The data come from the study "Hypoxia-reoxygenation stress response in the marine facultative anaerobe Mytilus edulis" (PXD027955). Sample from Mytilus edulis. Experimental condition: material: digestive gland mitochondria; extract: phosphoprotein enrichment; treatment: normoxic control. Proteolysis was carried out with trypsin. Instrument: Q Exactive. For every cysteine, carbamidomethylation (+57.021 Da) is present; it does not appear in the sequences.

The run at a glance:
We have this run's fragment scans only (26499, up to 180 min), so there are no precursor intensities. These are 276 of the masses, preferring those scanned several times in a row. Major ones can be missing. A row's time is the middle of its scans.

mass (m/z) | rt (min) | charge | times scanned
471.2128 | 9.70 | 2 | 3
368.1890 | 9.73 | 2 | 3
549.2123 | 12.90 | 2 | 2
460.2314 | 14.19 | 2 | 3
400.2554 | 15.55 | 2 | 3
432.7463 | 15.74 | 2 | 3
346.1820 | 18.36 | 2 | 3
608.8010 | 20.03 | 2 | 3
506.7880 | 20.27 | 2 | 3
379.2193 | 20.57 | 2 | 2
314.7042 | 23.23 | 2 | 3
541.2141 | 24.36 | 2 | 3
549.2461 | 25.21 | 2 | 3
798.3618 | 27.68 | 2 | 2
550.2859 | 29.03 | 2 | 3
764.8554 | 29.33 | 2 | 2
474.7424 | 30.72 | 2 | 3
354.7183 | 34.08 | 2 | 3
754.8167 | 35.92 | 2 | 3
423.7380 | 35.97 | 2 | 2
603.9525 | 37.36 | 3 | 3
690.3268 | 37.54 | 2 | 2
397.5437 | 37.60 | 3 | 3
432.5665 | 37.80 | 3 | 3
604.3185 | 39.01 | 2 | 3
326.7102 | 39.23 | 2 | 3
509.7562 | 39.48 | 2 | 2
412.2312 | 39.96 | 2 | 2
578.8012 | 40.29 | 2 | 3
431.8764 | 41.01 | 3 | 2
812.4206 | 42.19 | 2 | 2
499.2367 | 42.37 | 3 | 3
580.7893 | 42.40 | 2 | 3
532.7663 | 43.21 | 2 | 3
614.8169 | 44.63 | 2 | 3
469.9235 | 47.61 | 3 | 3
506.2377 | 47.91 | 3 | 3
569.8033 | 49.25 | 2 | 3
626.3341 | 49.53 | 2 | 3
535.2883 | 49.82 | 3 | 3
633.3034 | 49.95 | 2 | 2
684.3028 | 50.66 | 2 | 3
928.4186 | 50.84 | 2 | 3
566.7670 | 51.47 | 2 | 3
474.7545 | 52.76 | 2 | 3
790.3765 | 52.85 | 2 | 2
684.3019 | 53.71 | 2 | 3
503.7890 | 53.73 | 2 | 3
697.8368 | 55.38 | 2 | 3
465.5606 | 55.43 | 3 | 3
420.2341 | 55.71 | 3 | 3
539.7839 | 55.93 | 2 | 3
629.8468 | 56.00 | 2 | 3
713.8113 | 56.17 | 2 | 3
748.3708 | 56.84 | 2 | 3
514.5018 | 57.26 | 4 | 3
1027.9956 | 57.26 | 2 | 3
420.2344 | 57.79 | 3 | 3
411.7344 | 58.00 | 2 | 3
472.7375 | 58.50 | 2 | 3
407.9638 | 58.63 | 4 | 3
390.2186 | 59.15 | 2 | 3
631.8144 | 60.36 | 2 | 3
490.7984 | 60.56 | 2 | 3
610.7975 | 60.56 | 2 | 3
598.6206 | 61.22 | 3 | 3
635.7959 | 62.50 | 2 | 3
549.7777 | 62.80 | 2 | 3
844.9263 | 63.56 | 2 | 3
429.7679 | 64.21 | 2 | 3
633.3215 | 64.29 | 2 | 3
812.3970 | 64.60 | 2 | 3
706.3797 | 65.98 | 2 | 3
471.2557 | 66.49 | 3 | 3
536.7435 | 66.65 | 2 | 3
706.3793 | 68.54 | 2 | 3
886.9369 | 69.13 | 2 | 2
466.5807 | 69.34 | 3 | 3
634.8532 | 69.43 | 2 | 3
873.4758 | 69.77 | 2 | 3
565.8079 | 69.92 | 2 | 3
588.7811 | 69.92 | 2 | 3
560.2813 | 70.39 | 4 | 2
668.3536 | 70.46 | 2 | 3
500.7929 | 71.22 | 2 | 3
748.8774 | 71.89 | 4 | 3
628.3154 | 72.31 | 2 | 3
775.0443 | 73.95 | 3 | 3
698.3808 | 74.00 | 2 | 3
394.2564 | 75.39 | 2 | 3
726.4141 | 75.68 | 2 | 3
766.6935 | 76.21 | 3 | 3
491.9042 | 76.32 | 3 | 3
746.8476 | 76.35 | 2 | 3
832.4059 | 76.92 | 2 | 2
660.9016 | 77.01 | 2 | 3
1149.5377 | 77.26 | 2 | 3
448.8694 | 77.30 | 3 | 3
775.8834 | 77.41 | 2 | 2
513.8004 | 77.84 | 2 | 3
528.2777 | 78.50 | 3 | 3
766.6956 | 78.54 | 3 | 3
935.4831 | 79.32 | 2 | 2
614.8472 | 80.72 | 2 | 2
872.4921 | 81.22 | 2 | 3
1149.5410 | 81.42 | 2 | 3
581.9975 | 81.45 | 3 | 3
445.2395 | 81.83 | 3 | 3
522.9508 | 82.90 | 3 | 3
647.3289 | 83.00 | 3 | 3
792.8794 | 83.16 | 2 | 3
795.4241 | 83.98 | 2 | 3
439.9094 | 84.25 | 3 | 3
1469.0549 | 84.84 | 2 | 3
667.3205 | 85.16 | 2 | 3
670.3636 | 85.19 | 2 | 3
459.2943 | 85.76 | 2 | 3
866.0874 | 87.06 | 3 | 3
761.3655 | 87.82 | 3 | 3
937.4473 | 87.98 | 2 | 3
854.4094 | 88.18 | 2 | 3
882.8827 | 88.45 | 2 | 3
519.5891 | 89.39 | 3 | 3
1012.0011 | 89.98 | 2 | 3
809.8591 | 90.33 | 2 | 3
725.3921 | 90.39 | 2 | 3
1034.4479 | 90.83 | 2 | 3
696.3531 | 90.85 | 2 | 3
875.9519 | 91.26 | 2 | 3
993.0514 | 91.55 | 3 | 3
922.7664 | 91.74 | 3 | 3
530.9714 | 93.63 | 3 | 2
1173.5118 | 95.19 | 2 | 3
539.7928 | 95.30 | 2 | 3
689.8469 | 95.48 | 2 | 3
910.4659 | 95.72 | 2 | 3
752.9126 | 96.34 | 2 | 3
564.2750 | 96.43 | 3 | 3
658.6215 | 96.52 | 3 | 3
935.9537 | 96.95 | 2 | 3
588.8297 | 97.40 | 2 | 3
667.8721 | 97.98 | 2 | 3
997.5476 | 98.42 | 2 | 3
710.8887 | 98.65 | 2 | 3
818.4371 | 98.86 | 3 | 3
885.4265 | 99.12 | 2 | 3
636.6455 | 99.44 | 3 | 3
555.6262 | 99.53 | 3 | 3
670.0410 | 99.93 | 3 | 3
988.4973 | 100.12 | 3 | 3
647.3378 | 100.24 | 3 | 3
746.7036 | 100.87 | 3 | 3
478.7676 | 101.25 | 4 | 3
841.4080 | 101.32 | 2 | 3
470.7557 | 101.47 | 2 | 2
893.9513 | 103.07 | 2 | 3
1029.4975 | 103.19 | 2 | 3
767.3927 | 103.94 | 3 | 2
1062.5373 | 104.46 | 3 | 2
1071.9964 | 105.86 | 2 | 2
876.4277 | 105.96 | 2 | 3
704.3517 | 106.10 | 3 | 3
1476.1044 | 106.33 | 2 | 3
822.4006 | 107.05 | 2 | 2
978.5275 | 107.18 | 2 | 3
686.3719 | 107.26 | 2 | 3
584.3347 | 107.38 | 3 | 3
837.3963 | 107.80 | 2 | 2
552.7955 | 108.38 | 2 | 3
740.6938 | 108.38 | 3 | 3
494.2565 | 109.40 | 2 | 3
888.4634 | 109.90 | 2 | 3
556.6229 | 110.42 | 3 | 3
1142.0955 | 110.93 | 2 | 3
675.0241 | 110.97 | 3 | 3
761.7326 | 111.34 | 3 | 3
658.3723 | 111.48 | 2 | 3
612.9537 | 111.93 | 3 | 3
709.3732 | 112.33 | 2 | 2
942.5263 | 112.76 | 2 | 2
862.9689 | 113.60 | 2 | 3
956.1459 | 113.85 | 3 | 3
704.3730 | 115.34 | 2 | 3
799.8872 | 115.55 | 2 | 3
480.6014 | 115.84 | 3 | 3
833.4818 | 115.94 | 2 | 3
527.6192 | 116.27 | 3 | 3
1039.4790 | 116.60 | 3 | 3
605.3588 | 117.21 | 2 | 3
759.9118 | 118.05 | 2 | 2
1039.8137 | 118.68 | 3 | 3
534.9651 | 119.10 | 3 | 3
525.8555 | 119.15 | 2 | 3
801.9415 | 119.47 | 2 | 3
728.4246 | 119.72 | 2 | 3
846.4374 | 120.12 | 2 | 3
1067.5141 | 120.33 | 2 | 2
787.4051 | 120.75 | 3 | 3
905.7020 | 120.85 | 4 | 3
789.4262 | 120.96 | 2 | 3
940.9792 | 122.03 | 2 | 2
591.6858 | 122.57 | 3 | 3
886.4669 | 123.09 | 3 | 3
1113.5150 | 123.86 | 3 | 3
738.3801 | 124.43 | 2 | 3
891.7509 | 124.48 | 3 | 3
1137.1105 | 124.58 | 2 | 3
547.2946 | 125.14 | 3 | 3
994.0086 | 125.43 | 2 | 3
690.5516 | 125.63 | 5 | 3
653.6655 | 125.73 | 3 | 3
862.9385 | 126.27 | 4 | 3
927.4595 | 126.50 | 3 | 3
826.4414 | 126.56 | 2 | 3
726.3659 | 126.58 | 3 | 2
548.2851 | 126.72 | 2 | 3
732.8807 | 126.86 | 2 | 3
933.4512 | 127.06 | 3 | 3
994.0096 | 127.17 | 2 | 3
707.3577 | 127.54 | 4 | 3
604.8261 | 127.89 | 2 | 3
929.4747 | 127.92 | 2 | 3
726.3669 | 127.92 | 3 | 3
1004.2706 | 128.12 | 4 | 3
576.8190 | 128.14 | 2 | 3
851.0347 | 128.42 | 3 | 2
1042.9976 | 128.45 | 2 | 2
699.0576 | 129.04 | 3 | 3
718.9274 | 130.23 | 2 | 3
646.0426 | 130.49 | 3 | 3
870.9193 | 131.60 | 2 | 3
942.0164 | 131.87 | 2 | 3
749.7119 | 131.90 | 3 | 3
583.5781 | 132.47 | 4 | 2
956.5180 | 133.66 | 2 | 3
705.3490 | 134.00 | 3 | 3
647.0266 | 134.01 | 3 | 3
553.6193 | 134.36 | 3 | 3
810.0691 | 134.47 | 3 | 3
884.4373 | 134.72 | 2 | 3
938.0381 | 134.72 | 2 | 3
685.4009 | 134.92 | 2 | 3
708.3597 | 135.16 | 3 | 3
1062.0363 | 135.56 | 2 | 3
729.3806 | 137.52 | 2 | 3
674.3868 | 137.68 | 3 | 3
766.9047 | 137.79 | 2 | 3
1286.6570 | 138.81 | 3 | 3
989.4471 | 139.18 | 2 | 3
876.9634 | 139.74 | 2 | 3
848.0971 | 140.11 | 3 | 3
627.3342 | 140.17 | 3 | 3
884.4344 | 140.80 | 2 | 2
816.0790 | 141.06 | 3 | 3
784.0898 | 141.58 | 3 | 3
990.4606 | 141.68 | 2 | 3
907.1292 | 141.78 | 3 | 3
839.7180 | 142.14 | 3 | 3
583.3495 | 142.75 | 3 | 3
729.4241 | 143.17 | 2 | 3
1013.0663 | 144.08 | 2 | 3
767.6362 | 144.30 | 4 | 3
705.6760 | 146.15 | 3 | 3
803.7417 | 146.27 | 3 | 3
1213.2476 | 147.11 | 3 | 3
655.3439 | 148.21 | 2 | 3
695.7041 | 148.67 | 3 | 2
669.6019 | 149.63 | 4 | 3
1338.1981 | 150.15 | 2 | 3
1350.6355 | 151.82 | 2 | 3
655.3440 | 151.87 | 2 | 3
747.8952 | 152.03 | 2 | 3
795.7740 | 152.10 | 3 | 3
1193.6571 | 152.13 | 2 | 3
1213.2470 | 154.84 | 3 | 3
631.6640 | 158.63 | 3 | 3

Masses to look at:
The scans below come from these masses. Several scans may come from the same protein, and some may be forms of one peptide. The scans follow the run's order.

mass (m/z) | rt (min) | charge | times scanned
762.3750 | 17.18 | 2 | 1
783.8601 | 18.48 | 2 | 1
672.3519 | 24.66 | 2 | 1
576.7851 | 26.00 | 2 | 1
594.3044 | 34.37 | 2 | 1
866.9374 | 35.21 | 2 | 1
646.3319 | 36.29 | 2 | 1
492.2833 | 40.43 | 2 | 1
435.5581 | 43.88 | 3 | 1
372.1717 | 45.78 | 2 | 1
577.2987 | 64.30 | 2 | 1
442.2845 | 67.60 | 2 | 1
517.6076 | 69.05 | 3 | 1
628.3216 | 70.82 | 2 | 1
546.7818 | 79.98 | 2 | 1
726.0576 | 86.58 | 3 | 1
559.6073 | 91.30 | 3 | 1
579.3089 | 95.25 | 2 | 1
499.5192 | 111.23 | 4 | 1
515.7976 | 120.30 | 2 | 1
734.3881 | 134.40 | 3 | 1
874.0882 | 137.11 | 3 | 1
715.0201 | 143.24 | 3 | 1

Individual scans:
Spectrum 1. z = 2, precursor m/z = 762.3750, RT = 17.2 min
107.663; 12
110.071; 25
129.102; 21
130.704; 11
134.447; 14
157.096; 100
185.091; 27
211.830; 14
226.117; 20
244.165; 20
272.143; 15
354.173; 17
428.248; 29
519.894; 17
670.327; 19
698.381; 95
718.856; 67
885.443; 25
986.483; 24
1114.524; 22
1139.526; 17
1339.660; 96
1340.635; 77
Match: SPPQQTSGQNAPSPK
Probability correct: 0.90
From: Disco-interacting protein 2 homolog B,Disco-interacting protein 2 homolog C,Disco-interacting protein 2 homolog A,Disco-interacting protein 2,Disco-interacting protein 2 homolog B-A (MEDL_26089, A0A8S3RZ38)
Peak labels:
244.165: y2
428.248: y4
885.443: y9
986.483: y10
1339.660: y13
670.327: y13^2
718.856: y14^2
185.091: b2
129.102: y1-H2O
157.096: a2
226.117: internal-PQ
354.173: internal-PQQ

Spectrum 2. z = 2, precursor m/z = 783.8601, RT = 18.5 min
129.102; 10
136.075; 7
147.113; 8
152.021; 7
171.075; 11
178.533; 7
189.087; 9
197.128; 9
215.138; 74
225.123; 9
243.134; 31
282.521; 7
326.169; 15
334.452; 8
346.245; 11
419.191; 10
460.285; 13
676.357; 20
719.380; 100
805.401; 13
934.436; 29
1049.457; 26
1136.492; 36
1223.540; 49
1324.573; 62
Match: ELTSSDEETDNAKK
Probability correct: 0.99
From: Disco-interacting protein 2 homolog B,Disco-interacting protein 2 homolog C,Disco-interacting protein 2 homolog A,Disco-interacting protein 2,Disco-interacting protein 2 homolog B-A (MEDL_26089, A0A8S3RZ38)
Peak labels:
147.113: y1
346.245: y3
460.285: y4
676.357: y6
805.401: y7
934.436: y8
1049.457: y9
1136.492: y10
1223.540: y11
1324.573: y12
243.134: b2
129.102: y1-H2O
225.123: b2-H2O
326.169: b3-H2O
215.138: a2
171.075: internal-TS-H2O
189.087: internal-TS

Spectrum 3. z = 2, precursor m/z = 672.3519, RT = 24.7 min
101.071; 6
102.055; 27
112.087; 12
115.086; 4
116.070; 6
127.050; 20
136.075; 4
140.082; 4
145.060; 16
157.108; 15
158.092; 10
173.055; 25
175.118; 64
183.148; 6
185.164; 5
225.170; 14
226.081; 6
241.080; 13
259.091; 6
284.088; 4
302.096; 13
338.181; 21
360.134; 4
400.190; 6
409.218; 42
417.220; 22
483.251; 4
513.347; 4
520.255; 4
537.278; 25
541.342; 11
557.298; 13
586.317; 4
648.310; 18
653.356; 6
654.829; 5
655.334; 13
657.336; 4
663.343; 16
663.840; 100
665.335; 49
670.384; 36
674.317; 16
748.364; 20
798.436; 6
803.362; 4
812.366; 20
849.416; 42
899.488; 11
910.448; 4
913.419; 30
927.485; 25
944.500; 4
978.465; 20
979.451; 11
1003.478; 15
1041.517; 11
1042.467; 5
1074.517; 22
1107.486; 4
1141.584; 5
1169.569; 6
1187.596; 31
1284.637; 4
Match: RLASLEQENQR
Probability correct: 0.99
From: Mitochondrial fission factor (MEDL_50433, A0A8S3U2X7)
Peak labels:
175.118: y1
417.220: y3
674.317: y5
803.362: y6
1003.478: y8
1074.517: y9
1187.596: y10
541.342: b5
670.384: b6
798.436: b7
927.485: b8
1041.517: b9
1169.569: b10
157.108: y1-H2O
158.092: y1-NH3
400.190: y3-NH3
653.356: b6-NH3
910.448: b8-NH3
513.347: a5
899.488: a8
1141.584: a10
663.343: precursor-H2O^2
663.840: precursor-NH3^2
101.071: imm(Q)
102.055: imm(E)
112.087: imm(R-NH3)
Probable second peptide in the scan: GDEETM(ox)QQAYR (2+), giving b2 173.055, b3 302.096, y2 338.181, y3 409.218, y4 537.278, y5 665.335, y6 812.366, y7 913.419

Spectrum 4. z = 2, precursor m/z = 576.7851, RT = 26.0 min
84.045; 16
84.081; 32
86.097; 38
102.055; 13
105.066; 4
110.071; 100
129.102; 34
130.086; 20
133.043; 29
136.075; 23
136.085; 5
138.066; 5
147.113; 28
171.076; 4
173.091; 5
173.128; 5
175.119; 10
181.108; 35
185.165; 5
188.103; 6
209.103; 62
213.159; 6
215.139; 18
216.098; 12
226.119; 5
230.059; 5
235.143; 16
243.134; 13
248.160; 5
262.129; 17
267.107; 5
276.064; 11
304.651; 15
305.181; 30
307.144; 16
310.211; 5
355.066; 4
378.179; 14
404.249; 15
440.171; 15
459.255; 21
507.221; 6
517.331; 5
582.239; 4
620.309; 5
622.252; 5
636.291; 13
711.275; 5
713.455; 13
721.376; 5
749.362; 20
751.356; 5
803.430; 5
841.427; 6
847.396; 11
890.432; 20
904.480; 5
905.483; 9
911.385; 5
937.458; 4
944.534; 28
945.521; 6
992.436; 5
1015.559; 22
Match: none found
Seems to contain ions of: HAACPVLVGTK (2+), giving y1 147.113, b2 209.103, y2 248.160, y3 305.181, y4 404.249, b4 440.171, y5 517.331, b6 636.291, y7 713.455, y10 1015.559

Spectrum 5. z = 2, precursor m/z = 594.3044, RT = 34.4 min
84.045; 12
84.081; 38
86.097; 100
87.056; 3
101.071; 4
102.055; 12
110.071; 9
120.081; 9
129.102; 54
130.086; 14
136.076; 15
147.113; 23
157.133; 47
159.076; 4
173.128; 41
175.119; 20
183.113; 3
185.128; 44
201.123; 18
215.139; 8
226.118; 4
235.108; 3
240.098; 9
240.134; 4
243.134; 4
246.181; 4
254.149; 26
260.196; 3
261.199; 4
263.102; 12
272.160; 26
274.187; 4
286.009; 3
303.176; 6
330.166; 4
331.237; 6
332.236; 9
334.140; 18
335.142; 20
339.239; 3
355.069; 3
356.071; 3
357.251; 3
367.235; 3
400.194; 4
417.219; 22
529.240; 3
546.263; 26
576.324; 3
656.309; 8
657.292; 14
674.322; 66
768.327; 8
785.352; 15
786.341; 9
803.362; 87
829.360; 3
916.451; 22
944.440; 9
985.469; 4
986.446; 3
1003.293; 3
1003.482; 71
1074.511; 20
Relative to scan 3, this peptide measures about 156.10 Da lighter. Shared peaks include that scan's y1, y3, y5, y6, y8 and y9.
Match: LASLEQENQR
Probability correct: 0.99
From: Mitochondrial fission factor (MEDL_50433, A0A8S3U2X7)
Peak labels:
175.119: y1
303.176: y2
417.219: y3
546.263: y4
674.322: y5
803.362: y6
916.451: y7
1003.482: y8
1074.511: y9
185.128: b2
272.160: b3
400.194: y3-NH3
529.240: y4-NH3
656.309: y5-H2O
657.292: y5-NH3
785.352: y6-H2O
786.341: y6-NH3
985.469: y8-H2O
986.446: y8-NH3
254.149: b3-H2O
367.235: b4-H2O
157.133: a2
159.076: internal-AS
173.128: internal-SL-CO
183.113: internal-SL-H2O
201.123: internal-SL
215.139: internal-LE-CO
243.134: internal-LE
330.166: internal-SLE
84.045: imm(E-H2O)
86.097: imm(L/I)
87.056: imm(N)
101.071: imm(Q)
102.055: imm(E)

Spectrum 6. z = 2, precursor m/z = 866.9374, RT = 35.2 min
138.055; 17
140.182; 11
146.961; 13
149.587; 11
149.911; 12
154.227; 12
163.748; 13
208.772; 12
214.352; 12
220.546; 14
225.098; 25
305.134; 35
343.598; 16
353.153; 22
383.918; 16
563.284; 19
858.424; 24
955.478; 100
Match: HSQPISQPPDVTNNAK
Probability correct: 0.90
From: Disco-interacting protein 2 homolog B,Disco-interacting protein 2 homolog C,Disco-interacting protein 2 homolog A,Disco-interacting protein 2,Disco-interacting protein 2 homolog B-A (MEDL_26089, A0A8S3RZ38)
Peak labels:
858.424: y8
955.478: y9
225.098: b2
353.153: b3
563.284: b5

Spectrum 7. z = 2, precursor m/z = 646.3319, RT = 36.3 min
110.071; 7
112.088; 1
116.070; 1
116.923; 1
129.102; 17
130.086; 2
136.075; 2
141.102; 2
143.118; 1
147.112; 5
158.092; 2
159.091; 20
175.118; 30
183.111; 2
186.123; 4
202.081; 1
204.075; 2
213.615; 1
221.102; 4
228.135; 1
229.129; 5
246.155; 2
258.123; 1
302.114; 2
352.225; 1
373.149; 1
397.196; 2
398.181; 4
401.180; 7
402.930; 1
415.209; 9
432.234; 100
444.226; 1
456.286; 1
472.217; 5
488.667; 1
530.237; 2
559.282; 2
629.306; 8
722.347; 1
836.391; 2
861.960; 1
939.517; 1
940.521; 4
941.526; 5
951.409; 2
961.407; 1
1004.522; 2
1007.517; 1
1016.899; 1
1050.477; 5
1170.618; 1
Match: KIVDNYPADTR
Probability correct: 0.90
From: ECM29 (MEDL_35031, A0A8S3SUD2)
Peak labels:
175.118: y1
559.282: y5
722.347: y6
836.391: y7
951.409: y8
1050.477: y9
456.286: b4
158.092: y1-NH3
444.226: y4-H2O
112.088: imm(R-NH3)
136.075: imm(Y)

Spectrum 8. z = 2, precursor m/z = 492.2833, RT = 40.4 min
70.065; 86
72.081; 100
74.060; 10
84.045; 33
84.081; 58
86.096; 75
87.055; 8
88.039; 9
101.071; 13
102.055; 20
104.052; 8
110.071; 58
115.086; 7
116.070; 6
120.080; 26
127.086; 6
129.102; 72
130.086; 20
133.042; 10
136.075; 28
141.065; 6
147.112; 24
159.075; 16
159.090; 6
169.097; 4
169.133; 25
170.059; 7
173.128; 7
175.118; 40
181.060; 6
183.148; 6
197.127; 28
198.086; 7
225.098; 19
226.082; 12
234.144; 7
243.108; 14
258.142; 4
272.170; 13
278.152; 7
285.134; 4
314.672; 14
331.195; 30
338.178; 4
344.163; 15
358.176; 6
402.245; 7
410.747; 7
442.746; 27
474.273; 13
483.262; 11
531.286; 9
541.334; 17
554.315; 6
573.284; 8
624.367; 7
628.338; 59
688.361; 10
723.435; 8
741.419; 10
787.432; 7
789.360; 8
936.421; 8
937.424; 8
Match: VPVM(ox)PLPSK
Probability correct: 0.99
From: Disco-interacting protein 2 homolog B,Disco-interacting protein 2 homolog C,Disco-interacting protein 2 homolog A,Disco-interacting protein 2,Disco-interacting protein 2 homolog B-A (MEDL_26089, A0A8S3RZ38)
Peak labels:
147.112: y1
234.144: y2
331.195: y3
541.334: y5
688.361: y6
787.432: y7
442.746: y8^2
197.127: b2
129.102: y1-H2O
130.086: y1-NH3
624.367: y6-CH4SO
723.435: y7-CH4SO
410.747: y8-CH4SO^2
169.133: a2
344.163: internal-PVM(ox)
358.176: internal-M(ox)PL
70.065: imm(P)
72.081: imm(V)
84.081: imm(K-NH3)
86.096: imm(L/I)
104.052: imm(M)

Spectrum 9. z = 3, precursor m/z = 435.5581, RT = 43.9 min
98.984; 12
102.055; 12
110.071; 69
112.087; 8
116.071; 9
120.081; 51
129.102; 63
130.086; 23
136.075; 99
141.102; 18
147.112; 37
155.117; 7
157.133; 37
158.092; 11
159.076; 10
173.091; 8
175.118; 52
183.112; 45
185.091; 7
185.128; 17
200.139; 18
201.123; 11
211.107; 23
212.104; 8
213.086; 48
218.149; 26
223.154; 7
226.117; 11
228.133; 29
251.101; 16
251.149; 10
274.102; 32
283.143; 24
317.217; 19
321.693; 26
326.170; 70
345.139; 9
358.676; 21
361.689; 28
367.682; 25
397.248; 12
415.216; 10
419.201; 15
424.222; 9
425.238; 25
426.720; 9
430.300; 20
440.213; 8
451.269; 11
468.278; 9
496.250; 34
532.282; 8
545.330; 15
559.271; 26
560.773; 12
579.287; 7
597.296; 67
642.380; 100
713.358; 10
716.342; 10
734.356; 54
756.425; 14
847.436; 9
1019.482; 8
Match: LATGDIHTSYAR
Probability correct: 0.99
From: Disco-interacting protein 2 homolog B,Disco-interacting protein 2 homolog C,Disco-interacting protein 2 homolog A,Disco-interacting protein 2,Disco-interacting protein 2 homolog B-A (MEDL_26089, A0A8S3RZ38)
Peak labels:
175.118: y1
496.250: y4
597.296: y5
734.356: y6
367.682: y6^2
847.436: y7
424.222: y7^2
1019.482: y9
560.773: y10^2
185.128: b2
158.092: y1-NH3
579.287: y5-H2O
716.342: y6-H2O
358.676: y6-H2O^2
415.216: y7-H2O^2
440.213: b5-H2O
157.133: a2
274.102: internal-TGD
345.139: internal-ATGD
110.071: imm(H)
112.087: imm(R-NH3)
136.075: imm(Y)

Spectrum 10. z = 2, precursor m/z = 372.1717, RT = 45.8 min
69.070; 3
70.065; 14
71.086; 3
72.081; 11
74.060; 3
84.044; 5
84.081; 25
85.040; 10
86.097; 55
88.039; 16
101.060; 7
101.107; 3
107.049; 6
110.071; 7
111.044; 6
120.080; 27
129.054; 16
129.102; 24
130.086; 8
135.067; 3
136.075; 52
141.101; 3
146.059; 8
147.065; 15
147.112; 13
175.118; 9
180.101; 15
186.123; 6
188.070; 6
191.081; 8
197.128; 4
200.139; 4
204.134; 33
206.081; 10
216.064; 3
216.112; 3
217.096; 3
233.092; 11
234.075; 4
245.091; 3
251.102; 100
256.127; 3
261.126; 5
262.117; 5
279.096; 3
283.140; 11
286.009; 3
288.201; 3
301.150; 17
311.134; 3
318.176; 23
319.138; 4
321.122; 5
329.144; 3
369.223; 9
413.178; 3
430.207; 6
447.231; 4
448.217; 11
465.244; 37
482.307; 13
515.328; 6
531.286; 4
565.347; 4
Match: not identified

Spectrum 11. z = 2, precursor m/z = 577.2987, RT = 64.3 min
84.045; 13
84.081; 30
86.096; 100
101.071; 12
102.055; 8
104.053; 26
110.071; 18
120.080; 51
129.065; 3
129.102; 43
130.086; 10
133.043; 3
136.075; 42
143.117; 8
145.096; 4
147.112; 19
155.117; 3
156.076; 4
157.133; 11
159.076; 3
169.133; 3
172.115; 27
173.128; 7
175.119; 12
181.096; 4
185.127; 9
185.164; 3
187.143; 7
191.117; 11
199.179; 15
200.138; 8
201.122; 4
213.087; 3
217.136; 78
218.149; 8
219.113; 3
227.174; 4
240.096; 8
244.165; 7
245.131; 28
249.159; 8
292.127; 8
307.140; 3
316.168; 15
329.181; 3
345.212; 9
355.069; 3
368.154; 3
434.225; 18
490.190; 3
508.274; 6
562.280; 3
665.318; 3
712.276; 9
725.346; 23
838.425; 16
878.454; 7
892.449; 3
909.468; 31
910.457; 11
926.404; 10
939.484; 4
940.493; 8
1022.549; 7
Match: MLALYQSEAK
Probability correct: 0.99
From: Succinate dehydrogenase [ubiquinone] iron-sulfur subunit, mitochondrial (MEDL_6091, A0A8S3QA39)
Peak labels:
147.112: y1
218.149: y2
434.225: y4
562.280: y5
725.346: y6
838.425: y7
909.468: y8
1022.549: y9
245.131: b2
316.168: b3
129.102: y1-H2O
130.086: y1-NH3
200.138: y2-H2O
201.122: y2-NH3
329.181: y3-H2O
892.449: y8-NH3
217.136: a2
157.133: internal-LA-CO
185.127: internal-LA
292.127: internal-YQ
84.045: imm(E-H2O)
84.081: imm(K-NH3)
86.096: imm(L/I)
101.071: imm(Q)
102.055: imm(E)
104.053: imm(M)
136.075: imm(Y)

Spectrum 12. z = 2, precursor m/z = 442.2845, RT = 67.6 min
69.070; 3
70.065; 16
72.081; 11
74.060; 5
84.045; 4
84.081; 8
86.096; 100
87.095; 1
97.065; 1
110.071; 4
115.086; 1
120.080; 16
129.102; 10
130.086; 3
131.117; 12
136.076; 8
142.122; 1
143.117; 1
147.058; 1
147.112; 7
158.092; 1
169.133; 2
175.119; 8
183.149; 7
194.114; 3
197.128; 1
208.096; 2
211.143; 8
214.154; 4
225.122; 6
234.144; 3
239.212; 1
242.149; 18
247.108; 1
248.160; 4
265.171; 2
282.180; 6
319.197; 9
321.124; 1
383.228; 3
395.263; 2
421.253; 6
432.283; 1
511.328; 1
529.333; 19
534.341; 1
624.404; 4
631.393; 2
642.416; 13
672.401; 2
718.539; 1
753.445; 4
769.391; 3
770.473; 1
Match: IQLPIATK
Probability correct: 0.99
From: Uncharacterized protein (MEDL_55458, A0A8S3UAL2)
Peak labels:
147.112: y1
248.160: y2
319.197: y3
432.283: y4
529.333: y5
265.171: y5^2
642.416: y6
770.473: y7
242.149: b2
129.102: y1-H2O
130.086: y1-NH3
511.328: y5-H2O
624.404: y6-H2O
753.445: y7-NH3
225.122: b2-NH3
214.154: a2
183.149: internal-LP-CO
211.143: internal-LP
282.180: internal-PIA
383.228: internal-PIAT
395.263: internal-LPIA
70.065: imm(P)
74.060: imm(T)
84.045: imm(Q-NH3)
84.081: imm(K-NH3)
86.096: imm(L/I)

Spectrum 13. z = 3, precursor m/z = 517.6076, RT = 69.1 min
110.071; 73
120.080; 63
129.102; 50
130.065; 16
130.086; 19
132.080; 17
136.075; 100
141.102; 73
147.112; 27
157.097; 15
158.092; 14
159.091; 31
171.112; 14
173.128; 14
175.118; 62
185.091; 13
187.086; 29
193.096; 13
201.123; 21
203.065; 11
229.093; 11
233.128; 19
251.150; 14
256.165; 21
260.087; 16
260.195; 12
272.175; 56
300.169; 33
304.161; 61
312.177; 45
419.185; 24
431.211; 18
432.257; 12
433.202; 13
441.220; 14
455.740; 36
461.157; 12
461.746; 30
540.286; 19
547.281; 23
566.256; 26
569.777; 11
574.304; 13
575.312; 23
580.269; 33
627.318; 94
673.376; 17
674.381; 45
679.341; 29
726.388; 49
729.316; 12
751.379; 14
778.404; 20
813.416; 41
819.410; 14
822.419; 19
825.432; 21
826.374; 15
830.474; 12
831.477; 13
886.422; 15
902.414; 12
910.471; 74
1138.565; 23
Match: LWIGGNPSVSVEHR
Probability correct: 0.99
From: Breast carcinoma-amplified sequence 3,Breast carcinoma-amplified sequence 3 homolog (MEDL_20524, A0A8S3RC79)
Peak labels:
175.118: y1
312.177: y2
441.220: y3
540.286: y4
627.318: y5
726.388: y6
813.416: y7
910.471: y8
455.740: y8^2
1138.565: y11
569.777: y11^2
300.169: b2
825.432: b8
158.092: y1-NH3
272.175: a2
229.093: internal-GGN
110.071: imm(H)
159.091: imm(W)

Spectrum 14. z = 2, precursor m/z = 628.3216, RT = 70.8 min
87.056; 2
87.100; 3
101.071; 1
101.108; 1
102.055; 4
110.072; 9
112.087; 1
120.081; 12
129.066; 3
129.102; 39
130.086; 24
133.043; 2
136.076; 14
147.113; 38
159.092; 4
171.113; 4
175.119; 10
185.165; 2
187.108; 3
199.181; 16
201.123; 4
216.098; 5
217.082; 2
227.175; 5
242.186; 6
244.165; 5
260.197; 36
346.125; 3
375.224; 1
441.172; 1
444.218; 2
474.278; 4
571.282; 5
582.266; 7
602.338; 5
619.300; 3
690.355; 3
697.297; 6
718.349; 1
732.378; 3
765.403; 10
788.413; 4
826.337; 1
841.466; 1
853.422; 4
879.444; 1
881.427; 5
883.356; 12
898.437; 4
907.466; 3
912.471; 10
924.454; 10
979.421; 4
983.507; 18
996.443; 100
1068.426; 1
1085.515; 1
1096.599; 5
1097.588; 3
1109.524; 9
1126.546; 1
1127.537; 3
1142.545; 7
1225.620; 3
Match: LGEDRFYDLK
Probability correct: 0.99
From: NDUFA10 (MEDL_625, A0A8S3PP27)
Peak labels:
147.113: y1
260.197: y2
375.224: y3
1085.515: y8
1142.545: y9
171.113: b2
571.282: b5
718.349: b6
996.443: b8
1109.524: b9
129.102: y1-H2O
130.086: y1-NH3
242.186: y2-H2O
979.421: b8-NH3
690.355: a6
582.266: internal-DRFY
101.108: imm(K)
102.055: imm(E)
112.087: imm(R-NH3)
120.081: imm(F)
136.076: imm(Y)

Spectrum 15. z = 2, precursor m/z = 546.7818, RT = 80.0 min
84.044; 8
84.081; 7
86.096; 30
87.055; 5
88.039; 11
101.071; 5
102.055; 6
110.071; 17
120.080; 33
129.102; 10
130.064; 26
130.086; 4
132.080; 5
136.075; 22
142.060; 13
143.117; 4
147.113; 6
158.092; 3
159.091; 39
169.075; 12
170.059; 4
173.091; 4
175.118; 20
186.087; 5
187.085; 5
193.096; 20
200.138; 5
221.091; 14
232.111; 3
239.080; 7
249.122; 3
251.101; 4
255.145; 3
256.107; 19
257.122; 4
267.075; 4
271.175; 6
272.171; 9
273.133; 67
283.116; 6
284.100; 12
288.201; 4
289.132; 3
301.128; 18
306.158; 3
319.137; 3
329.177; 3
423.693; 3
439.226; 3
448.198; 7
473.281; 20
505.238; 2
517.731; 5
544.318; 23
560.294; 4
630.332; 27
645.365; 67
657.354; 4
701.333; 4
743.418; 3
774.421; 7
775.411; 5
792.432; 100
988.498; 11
Match: NWFTAGQIR
Probability correct: 0.99
From: Uncharacterized protein (MEDL_47413, A0A8S3TMD1)
Peak labels:
175.118: y1
288.201: y2
473.281: y4
544.318: y5
645.365: y6
792.432: y7
301.128: b2
448.198: b3
158.092: y1-NH3
271.175: y2-NH3
774.421: y7-H2O
775.411: y7-NH3
283.116: b2-H2O
284.100: b2-NH3
87.055: a1
273.133: a2
173.091: internal-TA
186.087: internal-GQ
249.122: internal-FT
257.122: internal-AGQ
84.044: imm(Q-NH3)
86.096: imm(L/I)
101.071: imm(Q)
120.080: imm(F)
159.091: imm(W)

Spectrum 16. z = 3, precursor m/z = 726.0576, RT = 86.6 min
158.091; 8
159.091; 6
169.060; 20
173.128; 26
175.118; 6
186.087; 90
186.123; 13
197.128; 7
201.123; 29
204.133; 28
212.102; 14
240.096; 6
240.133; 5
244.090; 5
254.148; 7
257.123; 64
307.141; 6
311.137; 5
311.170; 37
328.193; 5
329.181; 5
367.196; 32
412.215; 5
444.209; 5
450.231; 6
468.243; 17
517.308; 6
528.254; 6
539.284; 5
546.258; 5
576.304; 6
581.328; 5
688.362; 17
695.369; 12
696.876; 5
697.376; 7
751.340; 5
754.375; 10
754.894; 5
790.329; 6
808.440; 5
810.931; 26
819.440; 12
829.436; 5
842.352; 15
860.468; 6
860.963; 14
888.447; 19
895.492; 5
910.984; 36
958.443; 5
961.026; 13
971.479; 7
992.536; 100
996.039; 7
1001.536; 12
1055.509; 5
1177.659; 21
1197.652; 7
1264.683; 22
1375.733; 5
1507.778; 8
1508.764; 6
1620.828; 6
Match: ANAVTVLDQSGKPSLNLTYGK
Probability correct: 0.99
From: Disco-interacting protein 2 homolog B,Disco-interacting protein 2 homolog C,Disco-interacting protein 2 homolog A,Disco-interacting protein 2,Disco-interacting protein 2 homolog B-A (MEDL_26089, A0A8S3RZ38)
Peak labels:
204.133: y2
367.196: y3
468.243: y4
581.328: y5
695.369: y6
895.492: y8
992.536: y9
1177.659: y11
1264.683: y12
696.876: y13^2
1507.778: y14
810.931: y15^2
860.468: y16^2
910.984: y17^2
996.039: y19^2
186.087: b2
257.123: b3
186.123: y2-H2O
450.231: y4-H2O
688.362: y13-NH3^2
169.060: b2-NH3
240.096: b3-NH3
539.284: b6-NH3
158.091: a2
173.128: internal-VT-CO
201.123: internal-VT
244.090: internal-DQ
311.170: internal-NLT-H2O
329.181: internal-NLT
412.215: internal-PSLN
444.209: internal-LDQS
697.376: y13^2 13C

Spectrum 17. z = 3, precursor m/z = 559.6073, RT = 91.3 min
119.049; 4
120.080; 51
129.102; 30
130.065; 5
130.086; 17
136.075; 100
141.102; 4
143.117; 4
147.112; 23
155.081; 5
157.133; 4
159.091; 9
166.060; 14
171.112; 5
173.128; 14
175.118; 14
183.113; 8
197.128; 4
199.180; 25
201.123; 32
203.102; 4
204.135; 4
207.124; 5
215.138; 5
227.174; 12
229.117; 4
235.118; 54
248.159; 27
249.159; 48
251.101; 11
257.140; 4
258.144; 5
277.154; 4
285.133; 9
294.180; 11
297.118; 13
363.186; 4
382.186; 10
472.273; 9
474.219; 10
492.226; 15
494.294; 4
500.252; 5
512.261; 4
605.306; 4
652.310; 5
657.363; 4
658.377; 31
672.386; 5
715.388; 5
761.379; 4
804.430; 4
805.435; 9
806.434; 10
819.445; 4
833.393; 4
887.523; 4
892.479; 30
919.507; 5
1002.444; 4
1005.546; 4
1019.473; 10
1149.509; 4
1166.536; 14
Match: YLPHFWNNLEDTK
Probability correct: 0.99
From: Uncharacterized protein (MEDL_55458, A0A8S3UAL2)
Peak labels:
147.112: y1
248.159: y2
363.186: y3
492.226: y4
605.306: y5
833.393: y7
1019.473: y8
1166.536: y9
652.310: y10^2
277.154: b2
129.102: y1-H2O
130.086: y1-NH3
474.219: y4-H2O
1002.444: y8-NH3
1149.509: y9-NH3
249.159: a2
207.124: internal-PH-CO
235.118: internal-PH
257.140: internal-HF-CO
285.133: internal-HF
382.186: internal-PHF
120.080: imm(F)
136.075: imm(Y)
159.091: imm(W)

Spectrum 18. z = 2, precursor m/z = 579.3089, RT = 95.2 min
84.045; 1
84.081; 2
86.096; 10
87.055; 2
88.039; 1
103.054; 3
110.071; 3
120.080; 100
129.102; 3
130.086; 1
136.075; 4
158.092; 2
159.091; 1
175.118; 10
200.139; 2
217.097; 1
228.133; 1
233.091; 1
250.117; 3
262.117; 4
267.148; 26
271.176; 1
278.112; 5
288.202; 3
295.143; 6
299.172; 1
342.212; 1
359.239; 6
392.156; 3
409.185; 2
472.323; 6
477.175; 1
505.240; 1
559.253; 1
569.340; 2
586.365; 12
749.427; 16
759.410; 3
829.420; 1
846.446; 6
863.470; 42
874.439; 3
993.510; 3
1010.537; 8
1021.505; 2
Match: FFNYNLALR
Probability correct: 0.99
From: NDUFA10 (MEDL_625, A0A8S3PP27)
Peak labels:
175.118: y1
288.202: y2
359.239: y3
472.323: y4
586.365: y5
749.427: y6
863.470: y7
1010.537: y8
295.143: b2
409.185: b3
158.092: y1-NH3
271.176: y2-NH3
342.212: y3-NH3
569.340: y5-NH3
846.446: y7-NH3
993.510: y8-NH3
392.156: b3-NH3
267.148: a2
200.139: internal-NL-CO
228.133: internal-NL
250.117: internal-NY-CO
262.117: internal-FN
278.112: internal-NY
299.172: internal-NLA
505.240: internal-NYNL
86.096: imm(L/I)
87.055: imm(N)
120.080: imm(F)
136.075: imm(Y)

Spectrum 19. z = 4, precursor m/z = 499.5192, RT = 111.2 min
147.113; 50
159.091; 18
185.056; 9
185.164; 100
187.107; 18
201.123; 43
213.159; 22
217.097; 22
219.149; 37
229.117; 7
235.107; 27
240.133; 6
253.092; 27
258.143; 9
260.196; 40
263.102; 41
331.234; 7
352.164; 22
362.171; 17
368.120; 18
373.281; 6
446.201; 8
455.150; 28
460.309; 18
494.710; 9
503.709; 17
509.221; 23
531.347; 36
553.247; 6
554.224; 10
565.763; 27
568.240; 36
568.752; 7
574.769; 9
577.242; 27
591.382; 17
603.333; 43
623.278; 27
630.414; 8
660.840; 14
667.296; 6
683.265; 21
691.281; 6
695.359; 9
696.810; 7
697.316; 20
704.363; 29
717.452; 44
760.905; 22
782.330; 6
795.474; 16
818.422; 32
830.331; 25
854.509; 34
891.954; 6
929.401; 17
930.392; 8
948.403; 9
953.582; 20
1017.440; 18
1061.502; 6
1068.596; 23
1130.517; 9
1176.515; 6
Match: IVFDISDHDVHSVASLLK
Probability correct: 0.99
From: ARHGAP22_24_25 (MEDL_7274, A0A8S3QBJ0)
Peak labels:
147.113: y1
260.196: y2
373.281: y3
460.309: y4
531.347: y5
630.414: y6
717.452: y7
854.509: y8
953.582: y9
1068.596: y10
603.333: y11^2
660.840: y12^2
704.363: y13^2
760.905: y14^2
818.422: y15^2
891.954: y16^2
213.159: b2
695.359: y13-H2O^2
185.164: a2
187.107: internal-SV
201.123: internal-IS
229.117: internal-DI
235.107: internal-FD-CO
240.133: internal-SVA-H2O
253.092: internal-DH
258.143: internal-SVA
263.102: internal-FD
362.171: internal-VFD
368.120: internal-DHD
455.150: internal-SDHD

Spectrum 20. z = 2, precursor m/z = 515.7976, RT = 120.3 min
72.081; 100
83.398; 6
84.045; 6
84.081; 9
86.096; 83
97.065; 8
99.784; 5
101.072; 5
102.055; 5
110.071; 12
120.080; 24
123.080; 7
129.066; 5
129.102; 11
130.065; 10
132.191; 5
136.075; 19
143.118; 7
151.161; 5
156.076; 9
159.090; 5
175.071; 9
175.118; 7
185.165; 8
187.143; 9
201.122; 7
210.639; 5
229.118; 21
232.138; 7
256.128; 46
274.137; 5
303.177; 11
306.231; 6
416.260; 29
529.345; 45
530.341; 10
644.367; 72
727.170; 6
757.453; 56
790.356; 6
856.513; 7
Match: SSVLDILAGR
Probability correct: 0.99
From: ABCG2 (MEDL_34589, A0A8S3SMD3)
Peak labels:
175.118: y1
232.138: y2
303.177: y3
416.260: y4
529.345: y5
644.367: y6
757.453: y7
856.513: y8
175.071: b2
274.137: b3
256.128: b3-H2O
101.072: internal-AG-CO
129.066: internal-AG
201.122: internal-LD-CO
229.118: internal-LD
72.081: imm(V)
86.096: imm(L/I)

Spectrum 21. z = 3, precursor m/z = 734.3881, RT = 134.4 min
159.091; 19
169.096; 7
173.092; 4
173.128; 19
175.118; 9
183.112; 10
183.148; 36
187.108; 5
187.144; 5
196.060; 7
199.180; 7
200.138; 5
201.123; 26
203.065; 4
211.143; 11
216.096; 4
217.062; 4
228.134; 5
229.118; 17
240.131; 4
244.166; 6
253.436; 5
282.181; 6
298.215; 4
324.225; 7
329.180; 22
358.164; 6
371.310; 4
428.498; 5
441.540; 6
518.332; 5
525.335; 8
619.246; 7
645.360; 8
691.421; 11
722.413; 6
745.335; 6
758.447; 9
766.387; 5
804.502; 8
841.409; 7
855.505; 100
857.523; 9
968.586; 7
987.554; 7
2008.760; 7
Match: SIQVWDLENM(ox)LPIQTLQR via the M+1 peak
Probability correct: 0.75
Could also be: SIQVW(ox)DLENMLPIQTLQR via the M+1 peak (prob. 0.15)
Positional isomers that this scan does not fully resolve.
From: TRAF7 (MEDL_3105, A0A8S3PV49)
Peak labels for the leading candidate:
175.118: y1
645.360: y5
758.447: y6
855.505: y7
968.586: y8
201.123: b2
329.180: b3
183.112: b2-H2O
173.128: a2
183.148: internal-LP-CO
200.138: internal-QV-CO
211.143: internal-LP
228.134: internal-QV
229.118: internal-DL
324.225: internal-LPI
159.091: imm(W)

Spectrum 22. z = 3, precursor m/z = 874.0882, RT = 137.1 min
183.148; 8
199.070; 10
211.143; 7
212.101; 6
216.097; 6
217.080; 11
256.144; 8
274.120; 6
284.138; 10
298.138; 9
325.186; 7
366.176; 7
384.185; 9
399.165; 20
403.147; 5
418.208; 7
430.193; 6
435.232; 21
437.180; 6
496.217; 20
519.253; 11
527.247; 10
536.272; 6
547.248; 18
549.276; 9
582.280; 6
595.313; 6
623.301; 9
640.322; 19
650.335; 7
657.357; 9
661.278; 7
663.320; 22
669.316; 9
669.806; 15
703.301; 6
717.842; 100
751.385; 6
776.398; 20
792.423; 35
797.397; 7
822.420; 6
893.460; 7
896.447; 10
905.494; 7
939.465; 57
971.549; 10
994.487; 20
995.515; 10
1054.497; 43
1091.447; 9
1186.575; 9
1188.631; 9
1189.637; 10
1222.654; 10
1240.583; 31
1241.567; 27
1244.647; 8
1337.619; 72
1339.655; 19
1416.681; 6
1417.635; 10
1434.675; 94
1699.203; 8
Match: DTVNPLPASQYPPWDYINNPYR
Probability correct: 0.99
From: NDUFA10 (MEDL_625, A0A8S3PP27)
Peak labels:
435.232: y3
549.276: y4
663.320: y5
776.398: y6
939.465: y7
1054.497: y8
1240.583: y9
1337.619: y10
669.316: y10^2
1434.675: y11
717.842: y11^2
217.080: b2
430.193: b4
527.247: b5
640.322: b6
1186.575: b11
418.208: y3-NH3
1416.681: y11-H2O
1417.635: y11-NH3
199.070: b2-H2O
298.138: b3-H2O
623.301: b6-NH3
183.148: internal-PL-CO
211.143: internal-PL
212.101: internal-NP
216.097: internal-SQ
256.144: internal-PW-CO
284.138: internal-PW
325.186: internal-NPL
384.185: internal-PASQ
399.165: internal-PWD
496.217: internal-PPWD
547.248: internal-PASQY

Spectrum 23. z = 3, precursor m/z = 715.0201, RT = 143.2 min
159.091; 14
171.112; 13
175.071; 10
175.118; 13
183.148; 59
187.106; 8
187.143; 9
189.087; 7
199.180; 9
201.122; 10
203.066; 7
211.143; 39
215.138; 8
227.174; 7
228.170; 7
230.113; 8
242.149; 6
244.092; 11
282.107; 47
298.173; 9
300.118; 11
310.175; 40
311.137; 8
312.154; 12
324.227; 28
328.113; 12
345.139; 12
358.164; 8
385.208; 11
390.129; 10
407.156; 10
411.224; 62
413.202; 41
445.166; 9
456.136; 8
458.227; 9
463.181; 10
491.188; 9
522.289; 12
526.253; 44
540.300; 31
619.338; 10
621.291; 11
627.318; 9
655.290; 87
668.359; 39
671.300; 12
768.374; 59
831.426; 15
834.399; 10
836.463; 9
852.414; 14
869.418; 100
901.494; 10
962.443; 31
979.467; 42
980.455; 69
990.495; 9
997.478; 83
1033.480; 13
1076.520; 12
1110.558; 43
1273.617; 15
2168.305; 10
Match: DSPLLTDQYLQTIEDTYK
Probability correct: 0.99
From: NDUFA10 (MEDL_625, A0A8S3PP27)
Peak labels:
310.175: y2
411.224: y3
526.253: y4
655.290: y5
768.374: y6
869.418: y7
997.478: y8
1110.558: y9
1273.617: y10
203.066: b2
300.118: b3
413.202: b4
1033.480: b9
979.467: y8-H2O
980.455: y8-NH3
282.107: b3-H2O
852.414: b8-H2O
175.071: a2
385.208: a4
183.148: internal-PL-CO
187.143: internal-LT-CO
199.180: internal-LL-CO
211.143: internal-PL
215.138: internal-LT
227.174: internal-LL
230.113: internal-QT
242.149: internal-LQ
244.092: internal-DQ
298.173: internal-SPL
324.227: internal-PLL
345.139: internal-TDQ
407.156: internal-DQY
458.227: internal-LTDQ
540.300: internal-PLLTD
668.359: internal-PLLTDQ

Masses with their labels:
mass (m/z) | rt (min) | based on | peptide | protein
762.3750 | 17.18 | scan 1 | SPPQQTSGQNAPSPK | Disco-interacting protein 2 homolog B,Disco-interacting protein 2 homolog C,Disco-interacting protein 2 homolog A,Disco-interacting protein 2,Disco-interacting protein 2 homolog B-A (A0A8S3RZ38)
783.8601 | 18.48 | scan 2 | ELTSSDEETDNAKK | Disco-interacting protein 2 homolog B,Disco-interacting protein 2 homolog C,Disco-interacting protein 2 homolog A,Disco-interacting protein 2,Disco-interacting protein 2 homolog B-A (A0A8S3RZ38)
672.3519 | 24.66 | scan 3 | RLASLEQENQR | Mitochondrial fission factor (A0A8S3U2X7)
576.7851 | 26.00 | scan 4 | unknown | -
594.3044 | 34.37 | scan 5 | LASLEQENQR | Mitochondrial fission factor (A0A8S3U2X7)
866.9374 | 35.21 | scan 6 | HSQPISQPPDVTNNAK | Disco-interacting protein 2 homolog B,Disco-interacting protein 2 homolog C,Disco-interacting protein 2 homolog A,Disco-interacting protein 2,Disco-interacting protein 2 homolog B-A (A0A8S3RZ38)
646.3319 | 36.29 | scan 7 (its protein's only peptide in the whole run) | KIVDNYPADTR | ECM29 (A0A8S3SUD2) (rests on one peptide)
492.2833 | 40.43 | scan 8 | VPVM(ox)PLPSK | Disco-interacting protein 2 homolog B,Disco-interacting protein 2 homolog C,Disco-interacting protein 2 homolog A,Disco-interacting protein 2,Disco-interacting protein 2 homolog B-A (A0A8S3RZ38)
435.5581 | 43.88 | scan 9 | LATGDIHTSYAR | Disco-interacting protein 2 homolog B,Disco-interacting protein 2 homolog C,Disco-interacting protein 2 homolog A,Disco-interacting protein 2,Disco-interacting protein 2 homolog B-A (A0A8S3RZ38)
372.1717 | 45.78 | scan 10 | unknown | -
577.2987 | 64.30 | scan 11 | MLALYQSEAK | Succinate dehydrogenase [ubiquinone] iron-sulfur subunit, mitochondrial (A0A8S3QA39)
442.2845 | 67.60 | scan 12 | IQLPIATK | Uncharacterized protein (A0A8S3UAL2)
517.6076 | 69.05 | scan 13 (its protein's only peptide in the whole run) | LWIGGNPSVSVEHR | Breast carcinoma-amplified sequence 3,Breast carcinoma-amplified sequence 3 homolog (A0A8S3RC79) (rests on one peptide)
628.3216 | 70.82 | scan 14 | LGEDRFYDLK | NDUFA10 (A0A8S3PP27)
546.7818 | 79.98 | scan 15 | NWFTAGQIR | Uncharacterized protein (A0A8S3TMD1)
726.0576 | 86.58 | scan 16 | ANAVTVLDQSGKPSLNLTYGK | Disco-interacting protein 2 homolog B,Disco-interacting protein 2 homolog C,Disco-interacting protein 2 homolog A,Disco-interacting protein 2,Disco-interacting protein 2 homolog B-A (A0A8S3RZ38)
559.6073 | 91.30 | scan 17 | YLPHFWNNLEDTK | Uncharacterized protein (A0A8S3UAL2)
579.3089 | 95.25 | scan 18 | FFNYNLALR | NDUFA10 (A0A8S3PP27)
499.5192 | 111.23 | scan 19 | IVFDISDHDVHSVASLLK | ARHGAP22_24_25 (A0A8S3QBJ0)
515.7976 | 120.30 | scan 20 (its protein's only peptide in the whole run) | SSVLDILAGR | ABCG2 (A0A8S3SMD3) (rests on one peptide)
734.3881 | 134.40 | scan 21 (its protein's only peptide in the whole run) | SIQVWDLENM(ox)LPIQTLQR via the M+1 peak (site uncertain) | TRAF7 (A0A8S3PV49) (rests on one peptide)
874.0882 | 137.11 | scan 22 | DTVNPLPASQYPPWDYINNPYR | NDUFA10 (A0A8S3PP27)
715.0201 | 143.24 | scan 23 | DSPLLTDQYLQTIEDTYK | NDUFA10 (A0A8S3PP27)

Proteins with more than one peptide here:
- Scans 1, 2, 6, 8, 9 and 16: 6 peptides of Disco-interacting protein 2 homolog B,Disco-interacting protein 2 homolog C,Disco-interacting protein 2 homolog A,Disco-interacting protein 2,Disco-interacting protein 2 homolog B-A (MEDL_26089, A0A8S3RZ38). These scans cover residues 51-65, 103-111, 196-211, 406-426, 870-883 and 1318-1329 of its 1490 residues.
- Scans 3 and 5: 2 peptides of Mitochondrial fission factor (MEDL_50433, A0A8S3U2X7). These scans cover residues 188-198 of its 226 residues.
- Scans 12 and 17: 2 peptides of Uncharacterized protein (MEDL_55458, A0A8S3UAL2). These scans cover residues 150-157 and 343-355 of its 706 residues.
- Scans 14, 18, 22 and 23: 4 peptides of NDUFA10 (MEDL_625, A0A8S3PP27). These scans cover residues 42-63, 133-142, 168-176 and 255-272 of its 336 residues.